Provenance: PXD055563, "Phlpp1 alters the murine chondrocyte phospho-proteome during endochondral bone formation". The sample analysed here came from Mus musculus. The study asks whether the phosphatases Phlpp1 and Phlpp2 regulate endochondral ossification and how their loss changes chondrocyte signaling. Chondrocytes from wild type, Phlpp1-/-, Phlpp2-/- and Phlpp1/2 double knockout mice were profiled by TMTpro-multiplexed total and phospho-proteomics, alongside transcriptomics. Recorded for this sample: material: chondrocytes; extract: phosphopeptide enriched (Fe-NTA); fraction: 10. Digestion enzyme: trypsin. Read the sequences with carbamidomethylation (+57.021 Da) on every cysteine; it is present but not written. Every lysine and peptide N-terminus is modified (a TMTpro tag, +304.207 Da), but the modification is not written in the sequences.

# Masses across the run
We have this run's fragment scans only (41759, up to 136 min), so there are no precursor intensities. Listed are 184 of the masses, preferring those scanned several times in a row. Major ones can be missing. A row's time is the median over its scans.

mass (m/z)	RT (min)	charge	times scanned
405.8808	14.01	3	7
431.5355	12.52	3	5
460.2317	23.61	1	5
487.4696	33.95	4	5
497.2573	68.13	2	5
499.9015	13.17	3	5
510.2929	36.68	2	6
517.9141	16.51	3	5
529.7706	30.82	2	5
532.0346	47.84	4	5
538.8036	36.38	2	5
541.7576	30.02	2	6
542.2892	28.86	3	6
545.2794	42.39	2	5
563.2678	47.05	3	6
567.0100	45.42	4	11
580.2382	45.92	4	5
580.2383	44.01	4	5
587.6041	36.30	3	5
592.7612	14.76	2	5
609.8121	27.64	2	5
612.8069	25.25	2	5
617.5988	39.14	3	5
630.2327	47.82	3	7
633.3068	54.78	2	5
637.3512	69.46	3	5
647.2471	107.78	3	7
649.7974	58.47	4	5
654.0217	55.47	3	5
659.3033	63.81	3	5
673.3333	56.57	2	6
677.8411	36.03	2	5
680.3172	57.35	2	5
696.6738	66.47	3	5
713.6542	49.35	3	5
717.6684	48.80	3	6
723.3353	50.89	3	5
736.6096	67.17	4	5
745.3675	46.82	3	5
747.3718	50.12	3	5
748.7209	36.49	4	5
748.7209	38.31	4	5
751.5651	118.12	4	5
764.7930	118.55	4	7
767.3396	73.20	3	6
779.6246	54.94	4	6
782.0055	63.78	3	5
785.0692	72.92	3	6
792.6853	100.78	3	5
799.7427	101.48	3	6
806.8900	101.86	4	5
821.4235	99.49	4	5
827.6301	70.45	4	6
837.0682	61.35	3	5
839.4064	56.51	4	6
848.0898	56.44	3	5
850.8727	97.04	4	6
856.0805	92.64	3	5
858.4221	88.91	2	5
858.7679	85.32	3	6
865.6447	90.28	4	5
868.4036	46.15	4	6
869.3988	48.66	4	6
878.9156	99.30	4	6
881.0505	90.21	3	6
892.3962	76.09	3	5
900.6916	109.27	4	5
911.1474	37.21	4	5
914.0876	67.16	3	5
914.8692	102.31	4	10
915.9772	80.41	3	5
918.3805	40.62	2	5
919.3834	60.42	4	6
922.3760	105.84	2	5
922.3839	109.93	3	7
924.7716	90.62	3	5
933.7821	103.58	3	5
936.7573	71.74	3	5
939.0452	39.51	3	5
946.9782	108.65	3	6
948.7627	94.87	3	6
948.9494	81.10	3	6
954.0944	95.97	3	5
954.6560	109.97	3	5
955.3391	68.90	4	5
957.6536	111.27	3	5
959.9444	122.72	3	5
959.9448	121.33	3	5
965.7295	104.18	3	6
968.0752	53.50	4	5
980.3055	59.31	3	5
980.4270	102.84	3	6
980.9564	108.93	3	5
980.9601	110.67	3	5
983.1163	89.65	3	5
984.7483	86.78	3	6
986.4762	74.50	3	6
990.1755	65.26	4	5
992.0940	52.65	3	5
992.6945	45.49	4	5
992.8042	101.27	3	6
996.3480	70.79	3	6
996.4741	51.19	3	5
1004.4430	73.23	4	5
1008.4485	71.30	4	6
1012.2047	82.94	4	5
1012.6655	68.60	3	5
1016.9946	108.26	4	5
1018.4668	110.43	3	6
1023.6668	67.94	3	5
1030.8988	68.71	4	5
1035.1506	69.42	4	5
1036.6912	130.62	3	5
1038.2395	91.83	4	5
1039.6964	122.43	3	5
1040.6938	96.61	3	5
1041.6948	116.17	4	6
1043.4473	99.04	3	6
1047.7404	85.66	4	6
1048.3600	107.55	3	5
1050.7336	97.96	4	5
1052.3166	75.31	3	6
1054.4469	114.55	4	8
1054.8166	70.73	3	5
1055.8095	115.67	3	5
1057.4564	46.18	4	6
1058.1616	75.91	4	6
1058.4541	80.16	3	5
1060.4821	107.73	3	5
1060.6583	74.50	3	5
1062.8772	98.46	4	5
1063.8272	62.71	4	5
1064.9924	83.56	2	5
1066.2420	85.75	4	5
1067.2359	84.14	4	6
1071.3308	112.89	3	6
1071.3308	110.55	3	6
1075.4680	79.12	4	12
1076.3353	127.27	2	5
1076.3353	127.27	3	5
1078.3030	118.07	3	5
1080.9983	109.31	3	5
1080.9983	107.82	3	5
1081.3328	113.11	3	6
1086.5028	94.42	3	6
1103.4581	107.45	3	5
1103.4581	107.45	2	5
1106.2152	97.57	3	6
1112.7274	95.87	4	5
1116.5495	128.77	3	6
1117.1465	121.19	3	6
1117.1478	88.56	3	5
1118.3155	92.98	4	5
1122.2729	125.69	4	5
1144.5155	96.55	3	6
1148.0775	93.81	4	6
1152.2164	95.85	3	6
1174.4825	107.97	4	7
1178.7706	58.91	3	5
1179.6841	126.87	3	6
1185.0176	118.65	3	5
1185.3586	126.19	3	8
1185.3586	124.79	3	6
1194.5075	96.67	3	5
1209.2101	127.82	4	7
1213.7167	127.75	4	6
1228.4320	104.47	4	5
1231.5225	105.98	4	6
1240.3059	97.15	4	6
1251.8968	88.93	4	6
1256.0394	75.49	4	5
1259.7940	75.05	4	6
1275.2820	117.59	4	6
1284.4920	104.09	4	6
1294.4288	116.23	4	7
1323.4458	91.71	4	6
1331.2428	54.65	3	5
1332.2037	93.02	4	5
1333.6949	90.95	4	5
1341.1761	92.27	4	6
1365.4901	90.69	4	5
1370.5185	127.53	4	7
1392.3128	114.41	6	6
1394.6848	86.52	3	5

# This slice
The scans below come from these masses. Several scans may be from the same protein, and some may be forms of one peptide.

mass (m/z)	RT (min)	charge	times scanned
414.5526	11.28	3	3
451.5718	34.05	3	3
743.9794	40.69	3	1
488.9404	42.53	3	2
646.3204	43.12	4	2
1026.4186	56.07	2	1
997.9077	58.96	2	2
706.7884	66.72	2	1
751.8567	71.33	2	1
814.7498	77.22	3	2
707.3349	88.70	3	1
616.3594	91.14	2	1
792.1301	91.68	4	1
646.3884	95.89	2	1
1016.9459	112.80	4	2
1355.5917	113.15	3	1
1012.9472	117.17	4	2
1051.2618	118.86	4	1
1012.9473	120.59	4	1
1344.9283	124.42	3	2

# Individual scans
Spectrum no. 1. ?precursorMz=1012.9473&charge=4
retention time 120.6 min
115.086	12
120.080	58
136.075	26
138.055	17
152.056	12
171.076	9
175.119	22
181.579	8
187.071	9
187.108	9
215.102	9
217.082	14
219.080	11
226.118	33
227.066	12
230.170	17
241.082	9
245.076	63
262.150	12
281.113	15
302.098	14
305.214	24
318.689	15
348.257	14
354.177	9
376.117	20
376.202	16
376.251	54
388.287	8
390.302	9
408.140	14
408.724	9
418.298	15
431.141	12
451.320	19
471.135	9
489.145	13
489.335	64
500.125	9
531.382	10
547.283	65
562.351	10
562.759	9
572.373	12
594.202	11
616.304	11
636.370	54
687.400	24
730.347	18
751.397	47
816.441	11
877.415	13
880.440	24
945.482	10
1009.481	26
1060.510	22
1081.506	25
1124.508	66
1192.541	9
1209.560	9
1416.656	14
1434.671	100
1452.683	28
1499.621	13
Best candidate: ALM[+15.9949]DEEDMEDVVDADEYLIPQQGFFNS[+79.9663]PSTSR
Conf.: 0.99
Not ruled out: none found
From: Epidermal growth factor receptor (Egfr, Q01279)
Peak labels: y1 (175.119); y2 (262.150); y5 (547.283); b1 (376.251); b2 (489.335); b3 (636.370); b4 (751.397); b5 (880.440); b6 (1009.481); b7 (1124.508); b10 (1499.621); y6-H3PO4 (616.304); y7-H3PO4 (730.347); y8-H3PO4 (877.415); y10-H3PO4 (1081.506); y11-H3PO4 (1209.560); y13-H3PO4 (1434.671); b3-CH4SO (572.373); b4-CH4SO (687.400); b5-CH4SO (816.441); b6-CH4SO (945.482); b7-CH4SO (1060.510); a1 (348.257); internal DA (187.071); internal DV-CO (187.108); internal DV (215.102); internal DE-CO (217.082); internal PQ (226.118); internal DE-H2O (227.066); internal DE (245.076); internal DAD (302.098); internal PQQ (354.177); internal EDM (376.117); internal DEY (408.140); internal DADE (431.141); internal DEED (489.145); imm(F) (120.080); imm(Y) (136.075); cleaved tag (305.214)

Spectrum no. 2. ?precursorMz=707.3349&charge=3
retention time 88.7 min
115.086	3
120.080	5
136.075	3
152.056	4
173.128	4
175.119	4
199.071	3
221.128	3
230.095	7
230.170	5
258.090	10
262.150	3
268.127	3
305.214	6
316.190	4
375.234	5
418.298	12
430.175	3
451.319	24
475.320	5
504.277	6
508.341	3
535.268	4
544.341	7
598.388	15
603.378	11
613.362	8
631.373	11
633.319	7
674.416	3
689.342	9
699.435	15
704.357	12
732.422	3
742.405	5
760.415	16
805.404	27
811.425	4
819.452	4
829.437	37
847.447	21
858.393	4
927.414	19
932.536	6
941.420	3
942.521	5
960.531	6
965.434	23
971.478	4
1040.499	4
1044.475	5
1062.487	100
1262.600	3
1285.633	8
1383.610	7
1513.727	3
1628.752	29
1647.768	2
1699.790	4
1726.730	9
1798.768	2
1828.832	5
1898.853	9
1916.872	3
Best candidate: LGS[+79.9663]SESLPCTAEELSR
Conf.: 0.80
Not ruled out: LGSS[+79.9663]ESLPCTAEELSR - 0.20
Too few site-determining ions to place the modification firmly.
From: Serine/threonine-protein kinase D2 (Prkd2, Q8BZ03)
Peak labels for the leading candidate: y1 (175.119); y2 (262.150); y3 (375.234); y4 (504.277); y5 (633.319); y6 (704.357); y7 (805.404); y8 (965.434); y9 (1062.487); y11 (1262.600); b1 (418.298); b2 (475.320); b5 (858.393); y9-H2O (1044.475); b3-H3PO4 (544.341); b4-H3PO4 (631.373); b5-H3PO4 (760.415); b6-H3PO4 (847.447); b6-H2O (927.414); b7-H3PO4 (960.531); b7-H2O (1040.499); internal PC-CO (230.095); internal PC (258.090); internal PCTA (430.175); cleaved tag (305.214)

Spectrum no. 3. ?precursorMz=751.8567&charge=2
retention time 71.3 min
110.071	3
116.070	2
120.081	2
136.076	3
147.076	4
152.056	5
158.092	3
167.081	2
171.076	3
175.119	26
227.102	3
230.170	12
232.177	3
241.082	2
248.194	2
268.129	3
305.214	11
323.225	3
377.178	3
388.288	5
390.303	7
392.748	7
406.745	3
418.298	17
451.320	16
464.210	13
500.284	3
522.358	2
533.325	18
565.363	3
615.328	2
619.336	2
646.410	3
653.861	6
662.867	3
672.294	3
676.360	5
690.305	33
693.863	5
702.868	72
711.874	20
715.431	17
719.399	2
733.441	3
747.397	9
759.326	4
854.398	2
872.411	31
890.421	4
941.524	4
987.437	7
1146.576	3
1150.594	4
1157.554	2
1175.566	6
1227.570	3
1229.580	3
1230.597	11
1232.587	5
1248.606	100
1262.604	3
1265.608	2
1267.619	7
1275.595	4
Best candidate: IDLS[+79.9663]PESSDR
Conf.: 0.99
Not ruled out: none found
From: Zinc finger and BTB domain-containing protein 5 (Zbtb5, Q7TQG0)
Peak labels: y1 (175.119); y3 (377.178); y4 (464.210); y6 (690.305); b1 (418.298); b2 (533.325); b3 (646.410); y1-NH3 (158.092); y6-H2O (672.294); y7-H3PO4 (759.326); y8-H3PO4 (872.411); y9-H3PO4 (987.437); b4-H3PO4 (715.431); b6-H3PO4 (941.524); a1 (390.303); p-H3PO4^2 (702.868); internal PE (227.102); cleaved tag (305.214)

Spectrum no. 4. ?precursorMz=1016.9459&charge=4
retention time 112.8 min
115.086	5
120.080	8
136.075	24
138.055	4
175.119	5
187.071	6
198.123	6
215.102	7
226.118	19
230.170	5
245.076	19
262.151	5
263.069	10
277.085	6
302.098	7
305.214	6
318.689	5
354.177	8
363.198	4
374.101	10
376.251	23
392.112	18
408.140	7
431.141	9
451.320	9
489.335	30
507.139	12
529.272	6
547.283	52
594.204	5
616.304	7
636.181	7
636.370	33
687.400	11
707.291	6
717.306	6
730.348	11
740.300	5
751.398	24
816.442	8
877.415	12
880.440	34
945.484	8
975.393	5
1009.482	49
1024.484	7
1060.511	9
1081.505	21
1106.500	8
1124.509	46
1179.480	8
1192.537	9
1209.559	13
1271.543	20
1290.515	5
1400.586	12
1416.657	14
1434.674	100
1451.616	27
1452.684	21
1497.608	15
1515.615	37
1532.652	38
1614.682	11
Against scan 1, the neutral mass is about 15.99 Da heavier. Recurring here: scan 1's b3, b4, b5, b6, b7, y1, y2 and y5. Shifted by that mass: that scan's b10 to 1515.615.
Best candidate: ALM[+15.9949]DEEDM[+15.9949]EDVVDADEYLIPQQGFFNS[+79.9663]PSTSR
Conf.: 0.99
Not ruled out: none found
From: Epidermal growth factor receptor (Egfr, Q01279)
Peak labels: y1 (175.119); y2 (262.151); y3 (363.198); y5 (547.283); y8 (975.393); y10 (1179.480); y13 (1532.652); b1 (376.251); b2 (489.335); b3 (636.370); b4 (751.398); b5 (880.440); b6 (1009.482); b7 (1124.509); b8 (1271.543); b9 (1400.586); b10 (1515.615); b11 (1614.682); y5-H2O (529.272); y6-H3PO4 (616.304); y7-H3PO4 (730.348); y8-H3PO4 (877.415); y9-H3PO4 (1024.484); y10-H3PO4 (1081.505); y11-H3PO4 (1209.559); y11-NH3 (1290.515); y13-H3PO4 (1434.674); b4-CH4SO (687.400); b5-CH4SO (816.442); b6-CH4SO (945.484); b7-CH4SO (1060.511); b7-H2O (1106.500); b10-CH4SO (1451.616); b10-H2O (1497.608); internal DA (187.071); internal PQ-CO (198.123); internal DV (215.102); internal PQ (226.118); internal DE (245.076); internal M[+15.9949]D (263.069); internal M[+15.9949]E (277.085); internal DAD (302.098); internal PQQ (354.177); internal M[+15.9949]DE-H2O (374.101); internal M[+15.9949]DE (392.112); internal DEY (408.140); internal DADE (431.141); internal DM[+15.9949]ED (507.139); imm(F) (120.080); imm(Y) (136.075); cleaved tag (305.214)

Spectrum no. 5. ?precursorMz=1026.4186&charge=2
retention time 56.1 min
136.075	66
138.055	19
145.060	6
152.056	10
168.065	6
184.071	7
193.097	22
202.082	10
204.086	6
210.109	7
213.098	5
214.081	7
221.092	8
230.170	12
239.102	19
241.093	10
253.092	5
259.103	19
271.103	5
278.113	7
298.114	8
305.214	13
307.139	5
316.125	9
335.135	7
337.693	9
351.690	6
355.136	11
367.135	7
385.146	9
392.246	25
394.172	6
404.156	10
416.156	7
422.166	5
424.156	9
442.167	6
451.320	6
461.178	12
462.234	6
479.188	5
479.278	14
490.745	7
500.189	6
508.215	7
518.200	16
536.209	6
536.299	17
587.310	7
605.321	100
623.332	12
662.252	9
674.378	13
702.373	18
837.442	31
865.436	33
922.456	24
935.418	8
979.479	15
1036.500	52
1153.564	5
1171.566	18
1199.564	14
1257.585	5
Best candidate: SSGS[+79.9663]PYGGGYGSGGGSGGYG
Conf.: 0.90
Not ruled out: none found
From: Heterogeneous nuclear ribonucleoprotein A3 (Hnrnpa3, Q8BG05)
Peak labels: y2 (239.102); b1 (392.246); b2 (479.278); b3 (536.299); y2-H2O (221.092); y3-H2O (278.113); y4-H2O (335.135); y5-H2O (422.166); y6-H2O (479.188); y7-H2O (536.209); b4-H3PO4 (605.321); b5-H3PO4 (702.373); b6-H3PO4 (865.436); b7-H3PO4 (922.456); b8-H3PO4 (979.479); b9-H3PO4 (1036.500); b10-H3PO4 (1199.564); internal SG (145.060); internal GSG-H2O (184.071); internal GSG (202.082); internal GSGG (259.103); imm(Y) (136.075); cleaved tag (305.214)

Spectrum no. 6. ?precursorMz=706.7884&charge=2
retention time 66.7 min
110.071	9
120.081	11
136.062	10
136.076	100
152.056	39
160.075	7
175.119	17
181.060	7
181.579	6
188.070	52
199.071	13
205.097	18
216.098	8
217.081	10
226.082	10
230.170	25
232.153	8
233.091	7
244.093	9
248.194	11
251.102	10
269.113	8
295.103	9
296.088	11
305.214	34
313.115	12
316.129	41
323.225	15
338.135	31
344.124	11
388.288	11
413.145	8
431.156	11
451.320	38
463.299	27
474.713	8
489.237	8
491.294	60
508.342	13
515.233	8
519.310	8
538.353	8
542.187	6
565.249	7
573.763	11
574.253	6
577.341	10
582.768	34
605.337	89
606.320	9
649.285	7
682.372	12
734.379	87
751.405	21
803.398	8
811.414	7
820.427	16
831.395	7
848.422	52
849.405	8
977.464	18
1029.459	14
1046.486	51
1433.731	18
Best candidate: WNENES[+79.9663]YS
Conf.: 0.98
Not ruled out: none found
From: Integrin alpha-6 (Itga6, Q61739)
Peak labels: y2 (269.113); b1 (491.294); b2 (605.337); b3 (734.379); b4 (848.422); b5 (977.464); y2-H2O (251.102); y3-H3PO4 (338.135); b4-NH3 (831.395); b6-H3PO4 (1046.486); a1 (463.299); a2 (577.341); a4 (820.427); internal NE-CO (216.098); internal NE-H2O (226.082); internal NE (244.093); imm(Y) (136.076); cleaved tag (305.214)

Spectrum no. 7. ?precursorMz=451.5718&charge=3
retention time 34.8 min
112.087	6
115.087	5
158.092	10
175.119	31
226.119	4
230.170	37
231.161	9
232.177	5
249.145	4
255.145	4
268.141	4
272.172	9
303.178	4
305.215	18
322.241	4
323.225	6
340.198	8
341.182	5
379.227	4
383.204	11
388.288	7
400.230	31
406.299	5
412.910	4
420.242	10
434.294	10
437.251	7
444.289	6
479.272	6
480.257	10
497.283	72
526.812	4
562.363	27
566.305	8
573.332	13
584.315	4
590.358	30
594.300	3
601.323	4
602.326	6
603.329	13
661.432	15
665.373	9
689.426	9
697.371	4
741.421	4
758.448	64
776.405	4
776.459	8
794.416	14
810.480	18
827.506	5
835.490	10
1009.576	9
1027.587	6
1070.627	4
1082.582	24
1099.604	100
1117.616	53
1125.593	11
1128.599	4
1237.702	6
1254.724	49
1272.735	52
Best candidate: REVS[+79.9663]PPGAR
Conf.: 0.99
Not ruled out: none found
From: Biorientation of chromosomes in cell division protein 1-like 1 (Bod1l, E9Q6J5)
Peak labels: y1 (175.119); y3 (303.178); y4 (400.230); y5 (497.283); y5^2 (249.145); b1^2 (231.161); b2 (590.358); b3 (689.426); y1-NH3 (158.092); y4-NH3 (383.204); y5-NH3 (480.257); y6-H3PO4 (566.305); y7-H3PO4 (665.373); y8-H3PO4 (794.416); b2-NH3 (573.332); b4-H3PO4 (758.448); b7-H3PO4 (1009.576); a2 (562.363); a3 (661.432); internal PGA (226.119); imm(R-NH3) (112.087); cleaved tag (305.215)

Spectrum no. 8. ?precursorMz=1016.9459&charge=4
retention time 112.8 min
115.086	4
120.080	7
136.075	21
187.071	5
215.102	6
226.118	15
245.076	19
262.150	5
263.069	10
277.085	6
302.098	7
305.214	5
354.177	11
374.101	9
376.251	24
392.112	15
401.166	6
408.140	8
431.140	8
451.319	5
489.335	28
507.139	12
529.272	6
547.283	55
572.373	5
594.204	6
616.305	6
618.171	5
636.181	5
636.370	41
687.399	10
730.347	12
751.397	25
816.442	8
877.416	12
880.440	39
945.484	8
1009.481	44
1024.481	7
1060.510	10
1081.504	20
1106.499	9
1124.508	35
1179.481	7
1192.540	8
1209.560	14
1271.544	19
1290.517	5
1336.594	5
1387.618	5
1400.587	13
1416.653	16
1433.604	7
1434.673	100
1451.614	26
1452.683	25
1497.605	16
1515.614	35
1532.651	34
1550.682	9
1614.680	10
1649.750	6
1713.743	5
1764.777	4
The same precursor as scan 4 and at about the same time. Shared peaks include scan 4's b8, b9, b10, b11, y2, y5, y10 and y13.
Best candidate: ALM[+15.9949]DEEDM[+15.9949]EDVVDADEYLIPQQGFFNS[+79.9663]PSTSR
Conf.: 0.98
Not ruled out: none found
From: Epidermal growth factor receptor (Egfr, Q01279)
Peak labels: y2 (262.150); y5 (547.283); y10 (1179.481); y13 (1532.651); b1 (376.251); b2 (489.335); b3 (636.370); b4 (751.397); b5 (880.440); b6 (1009.481); b7 (1124.508); b8 (1271.544); b9 (1400.587); b10 (1515.614); b11 (1614.680); b12 (1713.743); y5-H2O (529.272); y6-H3PO4 (616.305); y7-H3PO4 (730.347); y8-H3PO4 (877.416); y9-H3PO4 (1024.481); y10-H3PO4 (1081.504); y11-H3PO4 (1209.560); y11-NH3 (1290.517); y13-H3PO4 (1434.673); b3-CH4SO (572.373); b4-CH4SO (687.399); b5-CH4SO (816.442); b6-CH4SO (945.484); b7-CH4SO (1060.510); b7-H2O (1106.499); b9-CH4SO (1336.594); b10-CH4SO (1451.614); b10-H2O (1497.605); b11-CH4SO (1550.682); b12-CH4SO (1649.750); b13-CH4SO (1764.777); internal DA (187.071); internal DV (215.102); internal PQ (226.118); internal DE (245.076); internal M[+15.9949]D (263.069); internal M[+15.9949]E (277.085); internal DAD (302.098); internal PQQ (354.177); internal M[+15.9949]DE-H2O (374.101); internal M[+15.9949]DE (392.112); internal VDAD (401.166); internal DEY (408.140); internal DADE (431.140); internal DM[+15.9949]ED (507.139); imm(F) (120.080); imm(Y) (136.075); cleaved tag (305.214)

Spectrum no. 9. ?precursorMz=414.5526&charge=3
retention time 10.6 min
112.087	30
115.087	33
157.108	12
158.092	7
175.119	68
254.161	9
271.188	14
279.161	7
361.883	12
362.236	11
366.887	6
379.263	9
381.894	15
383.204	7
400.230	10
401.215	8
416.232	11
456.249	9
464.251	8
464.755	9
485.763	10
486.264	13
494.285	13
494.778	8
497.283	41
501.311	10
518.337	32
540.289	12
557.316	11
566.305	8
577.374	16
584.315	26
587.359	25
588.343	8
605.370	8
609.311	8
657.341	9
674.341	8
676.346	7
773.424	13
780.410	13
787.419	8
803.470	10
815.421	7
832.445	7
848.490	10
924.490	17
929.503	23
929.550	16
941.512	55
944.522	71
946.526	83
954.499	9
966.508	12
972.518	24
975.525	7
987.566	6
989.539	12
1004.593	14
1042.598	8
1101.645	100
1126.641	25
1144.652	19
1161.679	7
Best candidate: GRS[+79.9663]PERR
Conf.: 0.99
Not ruled out: none found
From: Ribonuclease 3 (Drosha, Q5HZJ0)
Peak labels: y1 (175.119); y4 (557.316); y4^2 (279.161); b1 (362.236); b2 (518.337); y1-H2O (157.108); y1-NH3 (158.092); y4-NH3 (540.289); b2-NH3 (501.311); b3-H3PO4 (587.359); a3 (657.341); p-H3PO4^3 (381.894); imm(R-NH3) (112.087)

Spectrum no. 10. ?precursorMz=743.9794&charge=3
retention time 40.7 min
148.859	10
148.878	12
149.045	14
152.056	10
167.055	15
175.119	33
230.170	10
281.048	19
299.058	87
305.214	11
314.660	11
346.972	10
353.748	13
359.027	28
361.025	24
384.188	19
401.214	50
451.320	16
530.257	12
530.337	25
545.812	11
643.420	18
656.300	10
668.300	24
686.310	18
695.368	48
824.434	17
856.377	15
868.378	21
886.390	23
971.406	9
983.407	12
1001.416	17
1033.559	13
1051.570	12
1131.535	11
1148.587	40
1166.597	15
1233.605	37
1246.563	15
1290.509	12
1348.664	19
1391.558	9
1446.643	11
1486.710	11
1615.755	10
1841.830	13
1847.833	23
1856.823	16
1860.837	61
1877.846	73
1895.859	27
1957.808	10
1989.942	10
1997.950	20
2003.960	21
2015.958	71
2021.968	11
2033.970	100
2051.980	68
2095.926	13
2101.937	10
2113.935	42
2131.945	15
Best candidate: RS[+79.9663]LTSSDDAESS[+79.9663]EPER
Conf.: 0.60
Not ruled out: RS[+79.9663]LTSSDDAES[+79.9663]SEPER - 0.40
Too few site-determining ions to place the modification firmly.
From: Biorientation of chromosomes in cell division protein 1-like 1 (Bod1l, E9Q6J5)
Peak labels for the leading candidate: y1 (175.119); y3 (401.214); y4 (530.257); b2^2 (314.660); b7 (1131.535); b8 (1246.563); b10 (1446.643); y3-NH3 (384.188); y6-H3PO4 (686.310); y8-H3PO4 (886.390); y9-H3PO4 (1001.416); y12-H3PO4 (1290.509); y13-H3PO4 (1391.558); b2-H3PO4 (530.337); b3-H3PO4 (643.420); b4-H2O (824.434); b7-H3PO4 (1033.559); b8-H3PO4 (1148.587); b10-H3PO4 (1348.664); cleaved tag (305.214)

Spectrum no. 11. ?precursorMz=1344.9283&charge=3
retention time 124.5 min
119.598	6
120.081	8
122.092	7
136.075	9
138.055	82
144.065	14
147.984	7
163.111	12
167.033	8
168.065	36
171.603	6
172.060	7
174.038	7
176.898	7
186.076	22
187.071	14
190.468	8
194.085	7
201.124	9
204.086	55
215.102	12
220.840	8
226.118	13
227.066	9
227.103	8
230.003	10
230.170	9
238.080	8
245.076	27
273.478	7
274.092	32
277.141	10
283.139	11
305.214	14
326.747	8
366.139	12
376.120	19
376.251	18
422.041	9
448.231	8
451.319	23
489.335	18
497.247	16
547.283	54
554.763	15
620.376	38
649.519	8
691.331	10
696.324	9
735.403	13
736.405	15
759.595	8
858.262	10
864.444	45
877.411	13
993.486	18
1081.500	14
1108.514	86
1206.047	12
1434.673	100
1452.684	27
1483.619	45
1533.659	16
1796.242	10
Relative to scan 1, this peptide measures about 16.00 Da lighter. Recurring here: scan 1's b1, b2 and y5. Shifted by that mass: scan 1's b3 to 620.376, b4 to 735.403, b5 to 864.444, b6 to 993.486, b7 to 1108.514.
Best candidate: ALMDEEDMEDVVDADEYLIPQQGFFNS[+79.9663]PSTSR
Conf.: 0.90
Not ruled out: none found
From: Epidermal growth factor receptor (Egfr, Q01279)
Peak labels: y5 (547.283); b1 (376.251); b2 (489.335); b3 (620.376); b4 (735.403); b5 (864.444); b6 (993.486); b7 (1108.514); b10 (1483.619); y8-H3PO4 (877.411); y10-H3PO4 (1081.500); y13-H3PO4 (1434.673); internal MDE (376.120); imm(F) (120.081); imm(Y) (136.075); cleaved tag (305.214)

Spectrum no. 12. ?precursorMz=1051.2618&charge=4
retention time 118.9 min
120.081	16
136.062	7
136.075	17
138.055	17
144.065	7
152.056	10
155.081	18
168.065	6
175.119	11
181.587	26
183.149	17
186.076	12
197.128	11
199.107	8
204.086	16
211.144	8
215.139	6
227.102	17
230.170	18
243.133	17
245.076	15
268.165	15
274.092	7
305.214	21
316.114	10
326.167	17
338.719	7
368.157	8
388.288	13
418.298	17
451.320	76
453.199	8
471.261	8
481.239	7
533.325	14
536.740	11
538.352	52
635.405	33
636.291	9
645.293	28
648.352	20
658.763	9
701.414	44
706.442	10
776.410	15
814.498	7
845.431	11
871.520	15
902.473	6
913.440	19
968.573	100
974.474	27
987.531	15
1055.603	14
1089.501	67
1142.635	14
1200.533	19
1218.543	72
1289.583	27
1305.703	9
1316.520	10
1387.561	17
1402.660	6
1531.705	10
Best candidate: LDDQS[+79.9663]EDEALELEGPLIM[+15.9949]PGSGSIYSSPGLYSK
Conf.: 0.99
Not ruled out: none found
From: Fermitin family homolog 2 (Fermt2, Q8CIB5)
Peak labels: y1 (451.320); y2 (538.352); y3 (701.414); y4 (814.498); y5 (871.520); y6 (968.573); y7 (1055.603); y8 (1142.635); y9 (1305.703); y15^2 (902.473); b1 (418.298); b2 (533.325); b3 (648.352); b4 (776.410); b8 (1316.520); b9 (1387.561); b5-H3PO4 (845.431); b6-H3PO4 (974.474); b7-H3PO4 (1089.501); b8-H3PO4 (1218.543); b9-H3PO4 (1289.583); b10-H3PO4 (1402.660); b11-H3PO4 (1531.705); internal GP (155.081); internal PL-CO (183.149); internal PL (211.144); internal LE-CO (215.139); internal LE (243.133); internal ED (245.076); internal GPL (268.165); internal DEA (316.114); internal PLIM[+15.9949] (471.261); imm(Y) (136.075); cleaved tag (305.214)

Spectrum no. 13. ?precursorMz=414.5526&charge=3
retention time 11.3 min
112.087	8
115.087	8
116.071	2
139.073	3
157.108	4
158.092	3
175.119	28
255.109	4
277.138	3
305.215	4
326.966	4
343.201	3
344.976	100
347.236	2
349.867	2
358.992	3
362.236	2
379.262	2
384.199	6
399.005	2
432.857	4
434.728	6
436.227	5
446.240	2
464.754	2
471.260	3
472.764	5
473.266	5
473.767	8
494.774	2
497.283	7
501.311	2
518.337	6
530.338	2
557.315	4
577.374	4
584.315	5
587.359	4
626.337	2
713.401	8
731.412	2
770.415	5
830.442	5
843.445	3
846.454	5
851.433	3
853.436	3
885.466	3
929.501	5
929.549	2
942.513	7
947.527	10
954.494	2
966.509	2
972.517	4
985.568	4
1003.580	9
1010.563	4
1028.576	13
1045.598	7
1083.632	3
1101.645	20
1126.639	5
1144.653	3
Same precursor as scan 9. Recurring here: that scan's b1, b2, y1 and y4.
Best candidate: GRS[+79.9663]PERR
Conf.: 0.90
Not ruled out: none found
From: Ribonuclease 3 (Drosha, Q5HZJ0)
Peak labels: y1 (175.119); y4 (557.315); b1 (362.236); b2 (518.337); y1-H2O (157.108); y1-NH3 (158.092); y5-H3PO4 (626.337); b2-NH3 (501.311); b3-H3PO4 (587.359); imm(R-NH3) (112.087); cleaved tag (305.215)

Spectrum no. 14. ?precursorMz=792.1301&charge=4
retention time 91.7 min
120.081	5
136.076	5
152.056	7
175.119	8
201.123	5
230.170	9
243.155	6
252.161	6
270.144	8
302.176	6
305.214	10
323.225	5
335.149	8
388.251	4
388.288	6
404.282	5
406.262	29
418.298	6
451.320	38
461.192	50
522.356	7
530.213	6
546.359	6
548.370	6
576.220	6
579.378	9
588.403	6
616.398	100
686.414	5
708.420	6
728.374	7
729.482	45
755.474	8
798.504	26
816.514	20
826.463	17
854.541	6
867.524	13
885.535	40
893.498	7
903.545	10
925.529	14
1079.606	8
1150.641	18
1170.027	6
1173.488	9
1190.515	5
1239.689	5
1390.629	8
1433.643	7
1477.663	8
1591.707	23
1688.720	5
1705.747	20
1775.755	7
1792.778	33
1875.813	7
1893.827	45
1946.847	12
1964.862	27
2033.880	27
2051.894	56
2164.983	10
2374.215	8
Best candidate: TPLLSSLSATSNNS[+79.9663]TVACINRN[+0.9840]GSCR
Conf.: 0.30
Not ruled out: TPLLSSLSATSNN[+0.9840]S[+79.9663]TVACINRNGSCR - 0.25; TPLLSSLS[+79.9663]ATSNNSTVACINRNGSCR with an M+1 precursor - 0.15; TPLLSSLSATSNNS[+79.9663]TVACIN[+0.9840]RNGSCR - 0.05; something else - 0.25
From: Epidermal growth factor receptor (Egfr, Q01279), if the peptide is right
Peak labels for the leading candidate: y1 (175.119); y2 (335.149); b1 (406.262); b3 (616.398); b4 (729.482); b5 (816.514); b6 (903.545); y4-H2O (461.192); y5-H2O (576.220); y10-H2O (1190.515); y12-H2O (1390.629); y13-H3PO4 (1477.663); y14-H3PO4 (1591.707); y15-H3PO4 (1705.747); y16-H3PO4 (1792.778); y17-H3PO4 (1893.827); y18-H3PO4 (1964.862); y19-H3PO4 (2051.894); y20-H3PO4 (2164.983); y22-H3PO4^2 (1170.027); b5-H2O (798.504); b6-H2O (885.535); a3 (588.403); internal LS (201.123); cleaved tag (305.214)

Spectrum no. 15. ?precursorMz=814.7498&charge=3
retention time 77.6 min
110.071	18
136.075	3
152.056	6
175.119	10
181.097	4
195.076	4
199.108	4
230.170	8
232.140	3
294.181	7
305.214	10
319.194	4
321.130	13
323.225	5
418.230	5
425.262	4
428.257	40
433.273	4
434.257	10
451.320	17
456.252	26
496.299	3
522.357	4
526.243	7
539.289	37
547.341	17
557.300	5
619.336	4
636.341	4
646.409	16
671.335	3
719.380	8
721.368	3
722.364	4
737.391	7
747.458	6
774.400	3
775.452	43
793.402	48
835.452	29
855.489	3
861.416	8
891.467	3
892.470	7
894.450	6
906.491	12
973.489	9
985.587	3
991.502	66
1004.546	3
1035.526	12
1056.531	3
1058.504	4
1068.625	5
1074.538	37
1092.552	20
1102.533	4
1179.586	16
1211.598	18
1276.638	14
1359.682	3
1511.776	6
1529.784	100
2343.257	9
Best candidate: ELVEPLT[+79.9663]PSGEAPNQAHLR
Conf.: 0.99
Not ruled out: none found
From: Epidermal growth factor receptor (Egfr, Q01279)
Peak labels: y1 (175.119); y3 (425.262); y4 (496.299); y7 (835.452); y7^2 (418.230); y8 (906.491); y9 (1035.526); y10 (1092.552); y11 (1179.586); y12 (1276.638); b1 (434.257); b2 (547.341); b3 (646.409); b4 (775.452); b6 (985.587); y6-NH3 (721.368); y10-H2O (1074.538); y13-H3PO4 (1359.682); b7-H3PO4 (1068.625); a4 (747.458); imm(H) (110.071); cleaved tag (305.214)

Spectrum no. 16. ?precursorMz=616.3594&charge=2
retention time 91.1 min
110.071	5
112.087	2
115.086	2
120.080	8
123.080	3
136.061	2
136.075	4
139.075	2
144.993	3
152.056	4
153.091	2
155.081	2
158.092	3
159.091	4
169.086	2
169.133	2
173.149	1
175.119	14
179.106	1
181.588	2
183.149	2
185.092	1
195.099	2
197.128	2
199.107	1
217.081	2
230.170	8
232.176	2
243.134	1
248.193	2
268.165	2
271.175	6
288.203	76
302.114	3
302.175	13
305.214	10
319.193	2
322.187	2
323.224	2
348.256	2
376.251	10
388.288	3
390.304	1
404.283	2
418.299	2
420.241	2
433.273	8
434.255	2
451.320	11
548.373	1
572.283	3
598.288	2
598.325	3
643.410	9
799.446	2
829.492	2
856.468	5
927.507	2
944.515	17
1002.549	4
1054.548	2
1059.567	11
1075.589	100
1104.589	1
Best candidate: AGPIWDLR
Conf.: 0.99
Not ruled out: none found
From: Heterogeneous nuclear ribonucleoprotein Q (Syncrip, Q7TMK9)
Peak labels: y1 (175.119); y2 (288.203); y6 (799.446); y7 (856.468); b1 (376.251); b2 (433.273); b4 (643.410); b5 (829.492); b6 (944.515); y1-NH3 (158.092); y2-NH3 (271.175); y4-NH3 (572.283); a1 (348.256); internal GPI (268.165); imm(R-NH3) (112.087); imm(W) (159.091); cleaved tag (305.214)

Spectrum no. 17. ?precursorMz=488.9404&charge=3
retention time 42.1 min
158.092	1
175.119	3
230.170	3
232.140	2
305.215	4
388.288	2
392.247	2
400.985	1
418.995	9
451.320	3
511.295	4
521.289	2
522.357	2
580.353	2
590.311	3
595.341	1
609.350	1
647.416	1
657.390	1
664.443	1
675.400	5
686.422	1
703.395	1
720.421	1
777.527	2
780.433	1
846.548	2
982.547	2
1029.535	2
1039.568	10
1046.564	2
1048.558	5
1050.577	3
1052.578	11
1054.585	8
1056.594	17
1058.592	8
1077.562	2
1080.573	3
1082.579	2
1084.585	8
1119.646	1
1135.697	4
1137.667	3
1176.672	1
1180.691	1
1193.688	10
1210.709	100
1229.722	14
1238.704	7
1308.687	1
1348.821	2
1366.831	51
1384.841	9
Best candidate: SES[+79.9663]LKGR
Conf.: 0.90
Not ruled out: none found
From: Rho guanine nucleotide exchange factor 11 (Arhgef11, Q68FM7)
Peak labels: y1 (175.119); y2 (232.140); y3 (664.443); y4 (777.527); b1 (392.247); b2 (521.289); y1-NH3 (158.092); y3-NH3 (647.416); y5-H3PO4 (846.548); b3-H3PO4 (590.311); b4-H3PO4 (703.395); b5-H3PO4 (1135.697); cleaved tag (305.215)

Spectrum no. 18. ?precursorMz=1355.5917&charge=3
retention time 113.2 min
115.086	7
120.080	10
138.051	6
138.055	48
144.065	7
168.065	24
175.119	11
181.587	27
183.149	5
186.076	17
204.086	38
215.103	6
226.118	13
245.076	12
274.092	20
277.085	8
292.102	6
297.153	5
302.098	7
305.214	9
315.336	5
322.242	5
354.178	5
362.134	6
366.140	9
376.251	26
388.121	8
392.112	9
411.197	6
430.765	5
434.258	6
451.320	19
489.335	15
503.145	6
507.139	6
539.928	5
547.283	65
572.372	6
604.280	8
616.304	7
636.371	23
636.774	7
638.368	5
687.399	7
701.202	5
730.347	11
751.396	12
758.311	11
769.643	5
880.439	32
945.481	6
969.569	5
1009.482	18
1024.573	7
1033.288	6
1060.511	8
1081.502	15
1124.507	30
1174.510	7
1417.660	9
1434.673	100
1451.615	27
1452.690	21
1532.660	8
Same neutral mass as scan 4, in a different charge state and at about the same time. Shared peaks include that scan's b3, b4, b5, b6, b7, y1, y5 and y13.
Best candidate: ALM[+15.9949]DEEDM[+15.9949]EDVVDADEYLIPQQGFFNS[+79.9663]PSTSR
Conf.: 0.90
Not ruled out: none found
From: Epidermal growth factor receptor (Egfr, Q01279)
Peak labels: y1 (175.119); y5 (547.283); y13 (1532.660); b1 (376.251); b2 (489.335); b3 (636.371); b4 (751.396); b5 (880.439); b6 (1009.482); b7 (1124.507); y6-H3PO4 (616.304); y7-H3PO4 (730.347); y10-H3PO4 (1081.502); y13-H3PO4 (1434.673); y13-NH3^2 (758.311); b3-CH4SO (572.372); b4-CH4SO (687.399); b6-CH4SO (945.481); b7-CH4SO (1060.511); b10-CH4SO (1451.615); internal DV (215.103); internal PQ (226.118); internal DE (245.076); internal M[+15.9949]E (277.085); internal DAD (302.098); internal PQQ (354.178); internal M[+15.9949]DE (392.112); internal PQQG (411.197); internal DM[+15.9949]ED (507.139); imm(F) (120.080); cleaved tag (305.214)

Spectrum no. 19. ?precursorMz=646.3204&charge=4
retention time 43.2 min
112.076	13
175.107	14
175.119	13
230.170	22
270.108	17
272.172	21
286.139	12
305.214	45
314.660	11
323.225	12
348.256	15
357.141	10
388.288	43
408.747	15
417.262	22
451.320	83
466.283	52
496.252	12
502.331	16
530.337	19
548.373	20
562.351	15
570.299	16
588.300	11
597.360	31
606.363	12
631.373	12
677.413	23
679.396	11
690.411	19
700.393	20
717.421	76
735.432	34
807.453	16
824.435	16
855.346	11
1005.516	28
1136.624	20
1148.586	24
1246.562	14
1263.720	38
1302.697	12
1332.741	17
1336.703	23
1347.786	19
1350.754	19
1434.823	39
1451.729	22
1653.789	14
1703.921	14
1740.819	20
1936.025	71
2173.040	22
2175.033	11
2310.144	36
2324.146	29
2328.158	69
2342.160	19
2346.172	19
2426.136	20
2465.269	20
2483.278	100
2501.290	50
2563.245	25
Best candidate: RS[+79.9663]LTSSDDAESSEPERK
Conf.: 0.98
Not ruled out: none found
From: Biorientation of chromosomes in cell division protein 1-like 1 (Bod1l, E9Q6J5)
Peak labels: y1 (451.320); y4^2 (417.262); y7 (1136.624); y9 (1336.703); y10 (1451.729); y12 (1653.789); y13 (1740.819); b2^2 (314.660); b8 (1246.562); y4-NH3^2 (408.747); b2-H3PO4 (530.337); b4-H2O (824.435); b8-H3PO4 (1148.586); cleaved tag (305.214)

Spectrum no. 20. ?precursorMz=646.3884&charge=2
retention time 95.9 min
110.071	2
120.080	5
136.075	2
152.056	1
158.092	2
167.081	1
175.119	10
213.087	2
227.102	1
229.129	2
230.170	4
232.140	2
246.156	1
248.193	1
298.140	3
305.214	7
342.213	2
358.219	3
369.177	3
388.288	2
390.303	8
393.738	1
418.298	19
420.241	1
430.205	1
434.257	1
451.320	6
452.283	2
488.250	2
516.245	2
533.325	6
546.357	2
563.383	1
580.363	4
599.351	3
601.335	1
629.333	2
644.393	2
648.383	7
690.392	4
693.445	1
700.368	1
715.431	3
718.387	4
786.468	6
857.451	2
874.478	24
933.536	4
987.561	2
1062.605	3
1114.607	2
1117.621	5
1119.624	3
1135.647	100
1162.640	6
Best candidate: LPEAAFLAR
Conf.: 0.99
Not ruled out: none found
From: Coatomer subunit beta' (Copb2, O55029)
Peak labels: y1 (175.119); y2 (246.156); y6 (648.383); y8 (874.478); b1 (418.298); b3 (644.393); b4 (715.431); b5 (786.468); b6 (933.536); y1-NH3 (158.092); y2-NH3 (229.129); y3-NH3 (342.213); y8-NH3 (857.451); a1 (390.303); internal PEA (298.140); internal PEAA (369.177); internal PEAAF (516.245); internal PEAAFL (629.333); imm(F) (120.080); cleaved tag (305.214)

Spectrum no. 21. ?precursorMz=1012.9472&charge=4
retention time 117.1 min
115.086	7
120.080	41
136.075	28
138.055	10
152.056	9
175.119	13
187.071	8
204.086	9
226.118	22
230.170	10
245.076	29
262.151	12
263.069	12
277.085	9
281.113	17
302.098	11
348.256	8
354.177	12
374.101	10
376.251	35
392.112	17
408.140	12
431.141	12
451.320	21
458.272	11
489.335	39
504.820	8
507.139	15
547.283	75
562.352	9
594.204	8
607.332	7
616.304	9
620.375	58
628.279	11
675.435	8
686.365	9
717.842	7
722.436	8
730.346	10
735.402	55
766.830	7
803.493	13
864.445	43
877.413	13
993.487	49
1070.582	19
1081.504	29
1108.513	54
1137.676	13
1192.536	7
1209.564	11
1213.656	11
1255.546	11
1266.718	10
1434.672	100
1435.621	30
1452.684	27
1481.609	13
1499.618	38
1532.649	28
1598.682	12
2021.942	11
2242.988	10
The same precursor as scan 1, but 3 min earlier. A modification may sit on another residue here, which would move the fragments between the two sites. Recurring here: scan 1's b1, b2, b10, y1, y2 and y5.
Best candidate: ALMDEEDM[+15.9949]EDVVDADEYLIPQQGFFNS[+79.9663]PSTSR
Conf.: 0.99
Not ruled out: none found
From: Epidermal growth factor receptor (Egfr, Q01279)
Peak labels: y1 (175.119); y2 (262.151); y5 (547.283); y13 (1532.649); y13^2 (766.830); b1 (376.251); b2 (489.335); b3 (620.375); b4 (735.402); b5 (864.445); b6 (993.487); b7 (1108.513); b8 (1255.546); b10 (1499.618); b11 (1598.682); y6-H3PO4 (616.304); y7-H3PO4 (730.346); y8-H3PO4 (877.413); y10-H3PO4 (1081.504); y11-H3PO4 (1209.564); y13-H3PO4 (1434.672); y13-H3PO4^2 (717.842); b10-CH4SO (1435.621); b10-H2O (1481.609); a1 (348.256); internal DA (187.071); internal PQ (226.118); internal DE (245.076); internal DM[+15.9949] (263.069); internal M[+15.9949]E (277.085); internal DAD (302.098); internal PQQ (354.177); internal EDM[+15.9949]-H2O (374.101); internal EDM[+15.9949] (392.112); internal DEY (408.140); internal DADE (431.141); internal DM[+15.9949]ED (507.139); imm(F) (120.080); imm(Y) (136.075)

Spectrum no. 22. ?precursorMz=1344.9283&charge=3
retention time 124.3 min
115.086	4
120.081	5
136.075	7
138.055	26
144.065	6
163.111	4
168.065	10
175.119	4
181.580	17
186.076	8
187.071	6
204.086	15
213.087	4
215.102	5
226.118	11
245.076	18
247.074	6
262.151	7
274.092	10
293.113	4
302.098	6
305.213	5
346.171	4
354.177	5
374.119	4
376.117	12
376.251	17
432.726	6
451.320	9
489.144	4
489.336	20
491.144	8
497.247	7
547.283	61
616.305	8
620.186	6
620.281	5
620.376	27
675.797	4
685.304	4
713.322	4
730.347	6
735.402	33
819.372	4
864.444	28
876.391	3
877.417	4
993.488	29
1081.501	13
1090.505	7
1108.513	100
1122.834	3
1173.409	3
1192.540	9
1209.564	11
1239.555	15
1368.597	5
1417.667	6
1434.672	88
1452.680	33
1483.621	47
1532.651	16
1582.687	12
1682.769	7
The same precursor as scan 11 and at about the same time. Recurring here: scan 11's b2, b3, b4, b5, b6, b7, b10 and y5.
Best candidate: ALMDEEDMEDVVDADEYLIPQQGFFNS[+79.9663]PSTSR
Conf.: 0.99
Not ruled out: none found
From: Epidermal growth factor receptor (Egfr, Q01279)
Peak labels: y1 (175.119); y2 (262.151); y5 (547.283); y13 (1532.651); b1 (376.251); b2 (489.336); b3 (620.376); b4 (735.402); b5 (864.444); b6 (993.488); b7 (1108.513); b8 (1239.555); b9 (1368.597); b10 (1483.621); b11 (1582.687); y3-NH3 (346.171); y6-H3PO4 (616.305); y7-H3PO4 (730.347); y8-H3PO4 (877.417); y10-H3PO4 (1081.501); y11-H3PO4 (1209.564); y13-H3PO4 (1434.672); b7-H2O (1090.505); internal DA (187.071); internal DV (215.102); internal PQ (226.118); internal DE (245.076); internal MD (247.074); internal EY (293.113); internal DAD (302.098); internal PQQ (354.177); internal DEE (374.119); internal MDE (376.117); internal DEED (489.144); internal DMED (491.144); imm(F) (120.081); imm(Y) (136.075); cleaved tag (305.213)

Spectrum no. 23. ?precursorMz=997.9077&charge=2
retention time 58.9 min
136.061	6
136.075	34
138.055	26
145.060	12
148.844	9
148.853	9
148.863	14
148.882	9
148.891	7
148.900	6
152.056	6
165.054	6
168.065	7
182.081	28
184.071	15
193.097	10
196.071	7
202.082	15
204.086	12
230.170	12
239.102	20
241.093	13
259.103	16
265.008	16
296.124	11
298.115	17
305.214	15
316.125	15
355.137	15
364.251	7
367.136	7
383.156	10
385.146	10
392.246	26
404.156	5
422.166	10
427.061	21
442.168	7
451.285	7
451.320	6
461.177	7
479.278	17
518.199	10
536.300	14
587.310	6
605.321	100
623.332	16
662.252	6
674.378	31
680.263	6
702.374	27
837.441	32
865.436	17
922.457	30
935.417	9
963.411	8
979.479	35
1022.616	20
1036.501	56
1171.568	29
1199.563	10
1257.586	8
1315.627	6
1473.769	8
Compared with scan 5, the neutral mass is about 57.02 Da lighter. Recurring here: that scan's b1, b2 and b3. Moved by the same mass: scan 5's y2 to 182.081 (y1 here).
Best candidate: SSGS[+79.9663]PYGGGYGSGGGSGGY
Conf.: 0.99
Not ruled out: none found
From: Heterogeneous nuclear ribonucleoprotein A3 (Hnrnpa3, Q8BG05)
Peak labels: y1 (182.081); y2 (239.102); y3 (296.124); y4 (383.156); b1 (392.246); b2 (479.278); b3 (536.300); b6 (963.411); y5-H2O (422.166); y9-H2O (680.263); b4-H3PO4 (605.321); b5-H3PO4 (702.374); b6-H3PO4 (865.436); b7-H3PO4 (922.457); b8-H3PO4 (979.479); b9-H3PO4 (1036.501); b10-H3PO4 (1199.563); a1 (364.251); a2 (451.285); a6 (935.417); internal SG (145.060); internal GSG-H2O (184.071); internal GSG (202.082); internal GSGG (259.103); imm(Y) (136.075); cleaved tag (305.214)

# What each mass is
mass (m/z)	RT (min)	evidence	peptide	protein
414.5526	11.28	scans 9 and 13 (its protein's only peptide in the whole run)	GRS[+79.9663]PERR	Drosha (rests on one peptide)
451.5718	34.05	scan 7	REVS[+79.9663]PPGAR	Bod1l
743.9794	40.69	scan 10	RS[+79.9663]LTSSDDAESS[+79.9663]EPER (site uncertain)	Bod1l
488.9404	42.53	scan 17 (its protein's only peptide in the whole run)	SES[+79.9663]LKGR	Arhgef11 (rests on one peptide)
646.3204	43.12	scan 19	RS[+79.9663]LTSSDDAESSEPERK	Bod1l
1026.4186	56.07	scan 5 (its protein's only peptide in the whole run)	SSGS[+79.9663]PYGGGYGSGGGSGGYG	Hnrnpa3 (rests on one peptide)
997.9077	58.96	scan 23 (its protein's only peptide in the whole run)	SSGS[+79.9663]PYGGGYGSGGGSGGY	Hnrnpa3 (rests on one peptide)
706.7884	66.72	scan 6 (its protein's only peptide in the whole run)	WNENES[+79.9663]YS	Itga6 (rests on one peptide)
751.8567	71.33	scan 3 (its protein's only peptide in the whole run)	IDLS[+79.9663]PESSDR	Zbtb5 (rests on one peptide)
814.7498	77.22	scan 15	ELVEPLT[+79.9663]PSGEAPNQAHLR	Egfr
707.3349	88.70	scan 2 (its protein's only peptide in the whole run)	LGS[+79.9663]SESLPCTAEELSR (site uncertain)	Prkd2 (rests on one peptide)
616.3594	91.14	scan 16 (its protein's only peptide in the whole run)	AGPIWDLR	Syncrip (rests on one peptide)
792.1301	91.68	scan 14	TPLLSSLSATSNNS[+79.9663]TVACINRN[+0.9840]GSCR (only a guess)	Egfr, if the peptide is right
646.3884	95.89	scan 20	LPEAAFLAR	Copb2
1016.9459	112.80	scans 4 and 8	ALM[+15.9949]DEEDM[+15.9949]EDVVDADEYLIPQQGFFNS[+79.9663]PSTSR	Egfr
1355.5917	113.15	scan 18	ALM[+15.9949]DEEDM[+15.9949]EDVVDADEYLIPQQGFFNS[+79.9663]PSTSR	Egfr
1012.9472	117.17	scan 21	ALMDEEDM[+15.9949]EDVVDADEYLIPQQGFFNS[+79.9663]PSTSR	Egfr
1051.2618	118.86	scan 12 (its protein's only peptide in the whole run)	LDDQS[+79.9663]EDEALELEGPLIM[+15.9949]PGSGSIYSSPGLYSK	Fermt2 (rests on one peptide)
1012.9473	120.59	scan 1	ALM[+15.9949]DEEDMEDVVDADEYLIPQQGFFNS[+79.9663]PSTSR	Egfr
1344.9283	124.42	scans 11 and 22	ALMDEEDMEDVVDADEYLIPQQGFFNS[+79.9663]PSTSR	Egfr

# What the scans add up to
- Scans 1, 4, 8, 11, 15, 18, 21 and 22: 2 peptides of Epidermal growth factor receptor (Egfr, Q01279). These scans cover residues 689-707 and 1002-1033 of its 1210 residues. Scan 14 may belong here too.
- Scans 5 and 23: 2 peptides of Heterogeneous nuclear ribonucleoprotein A3 (Hnrnpa3, Q8BG05). These scans cover residues 356-375 of its 379 residues.
- Scans 7, 10 and 19: 3 peptides of Biorientation of chromosomes in cell division protein 1-like 1 (Bod1l, E9Q6J5). These scans cover residues 2887-2903 and 3007-3015 of its 3032 residues.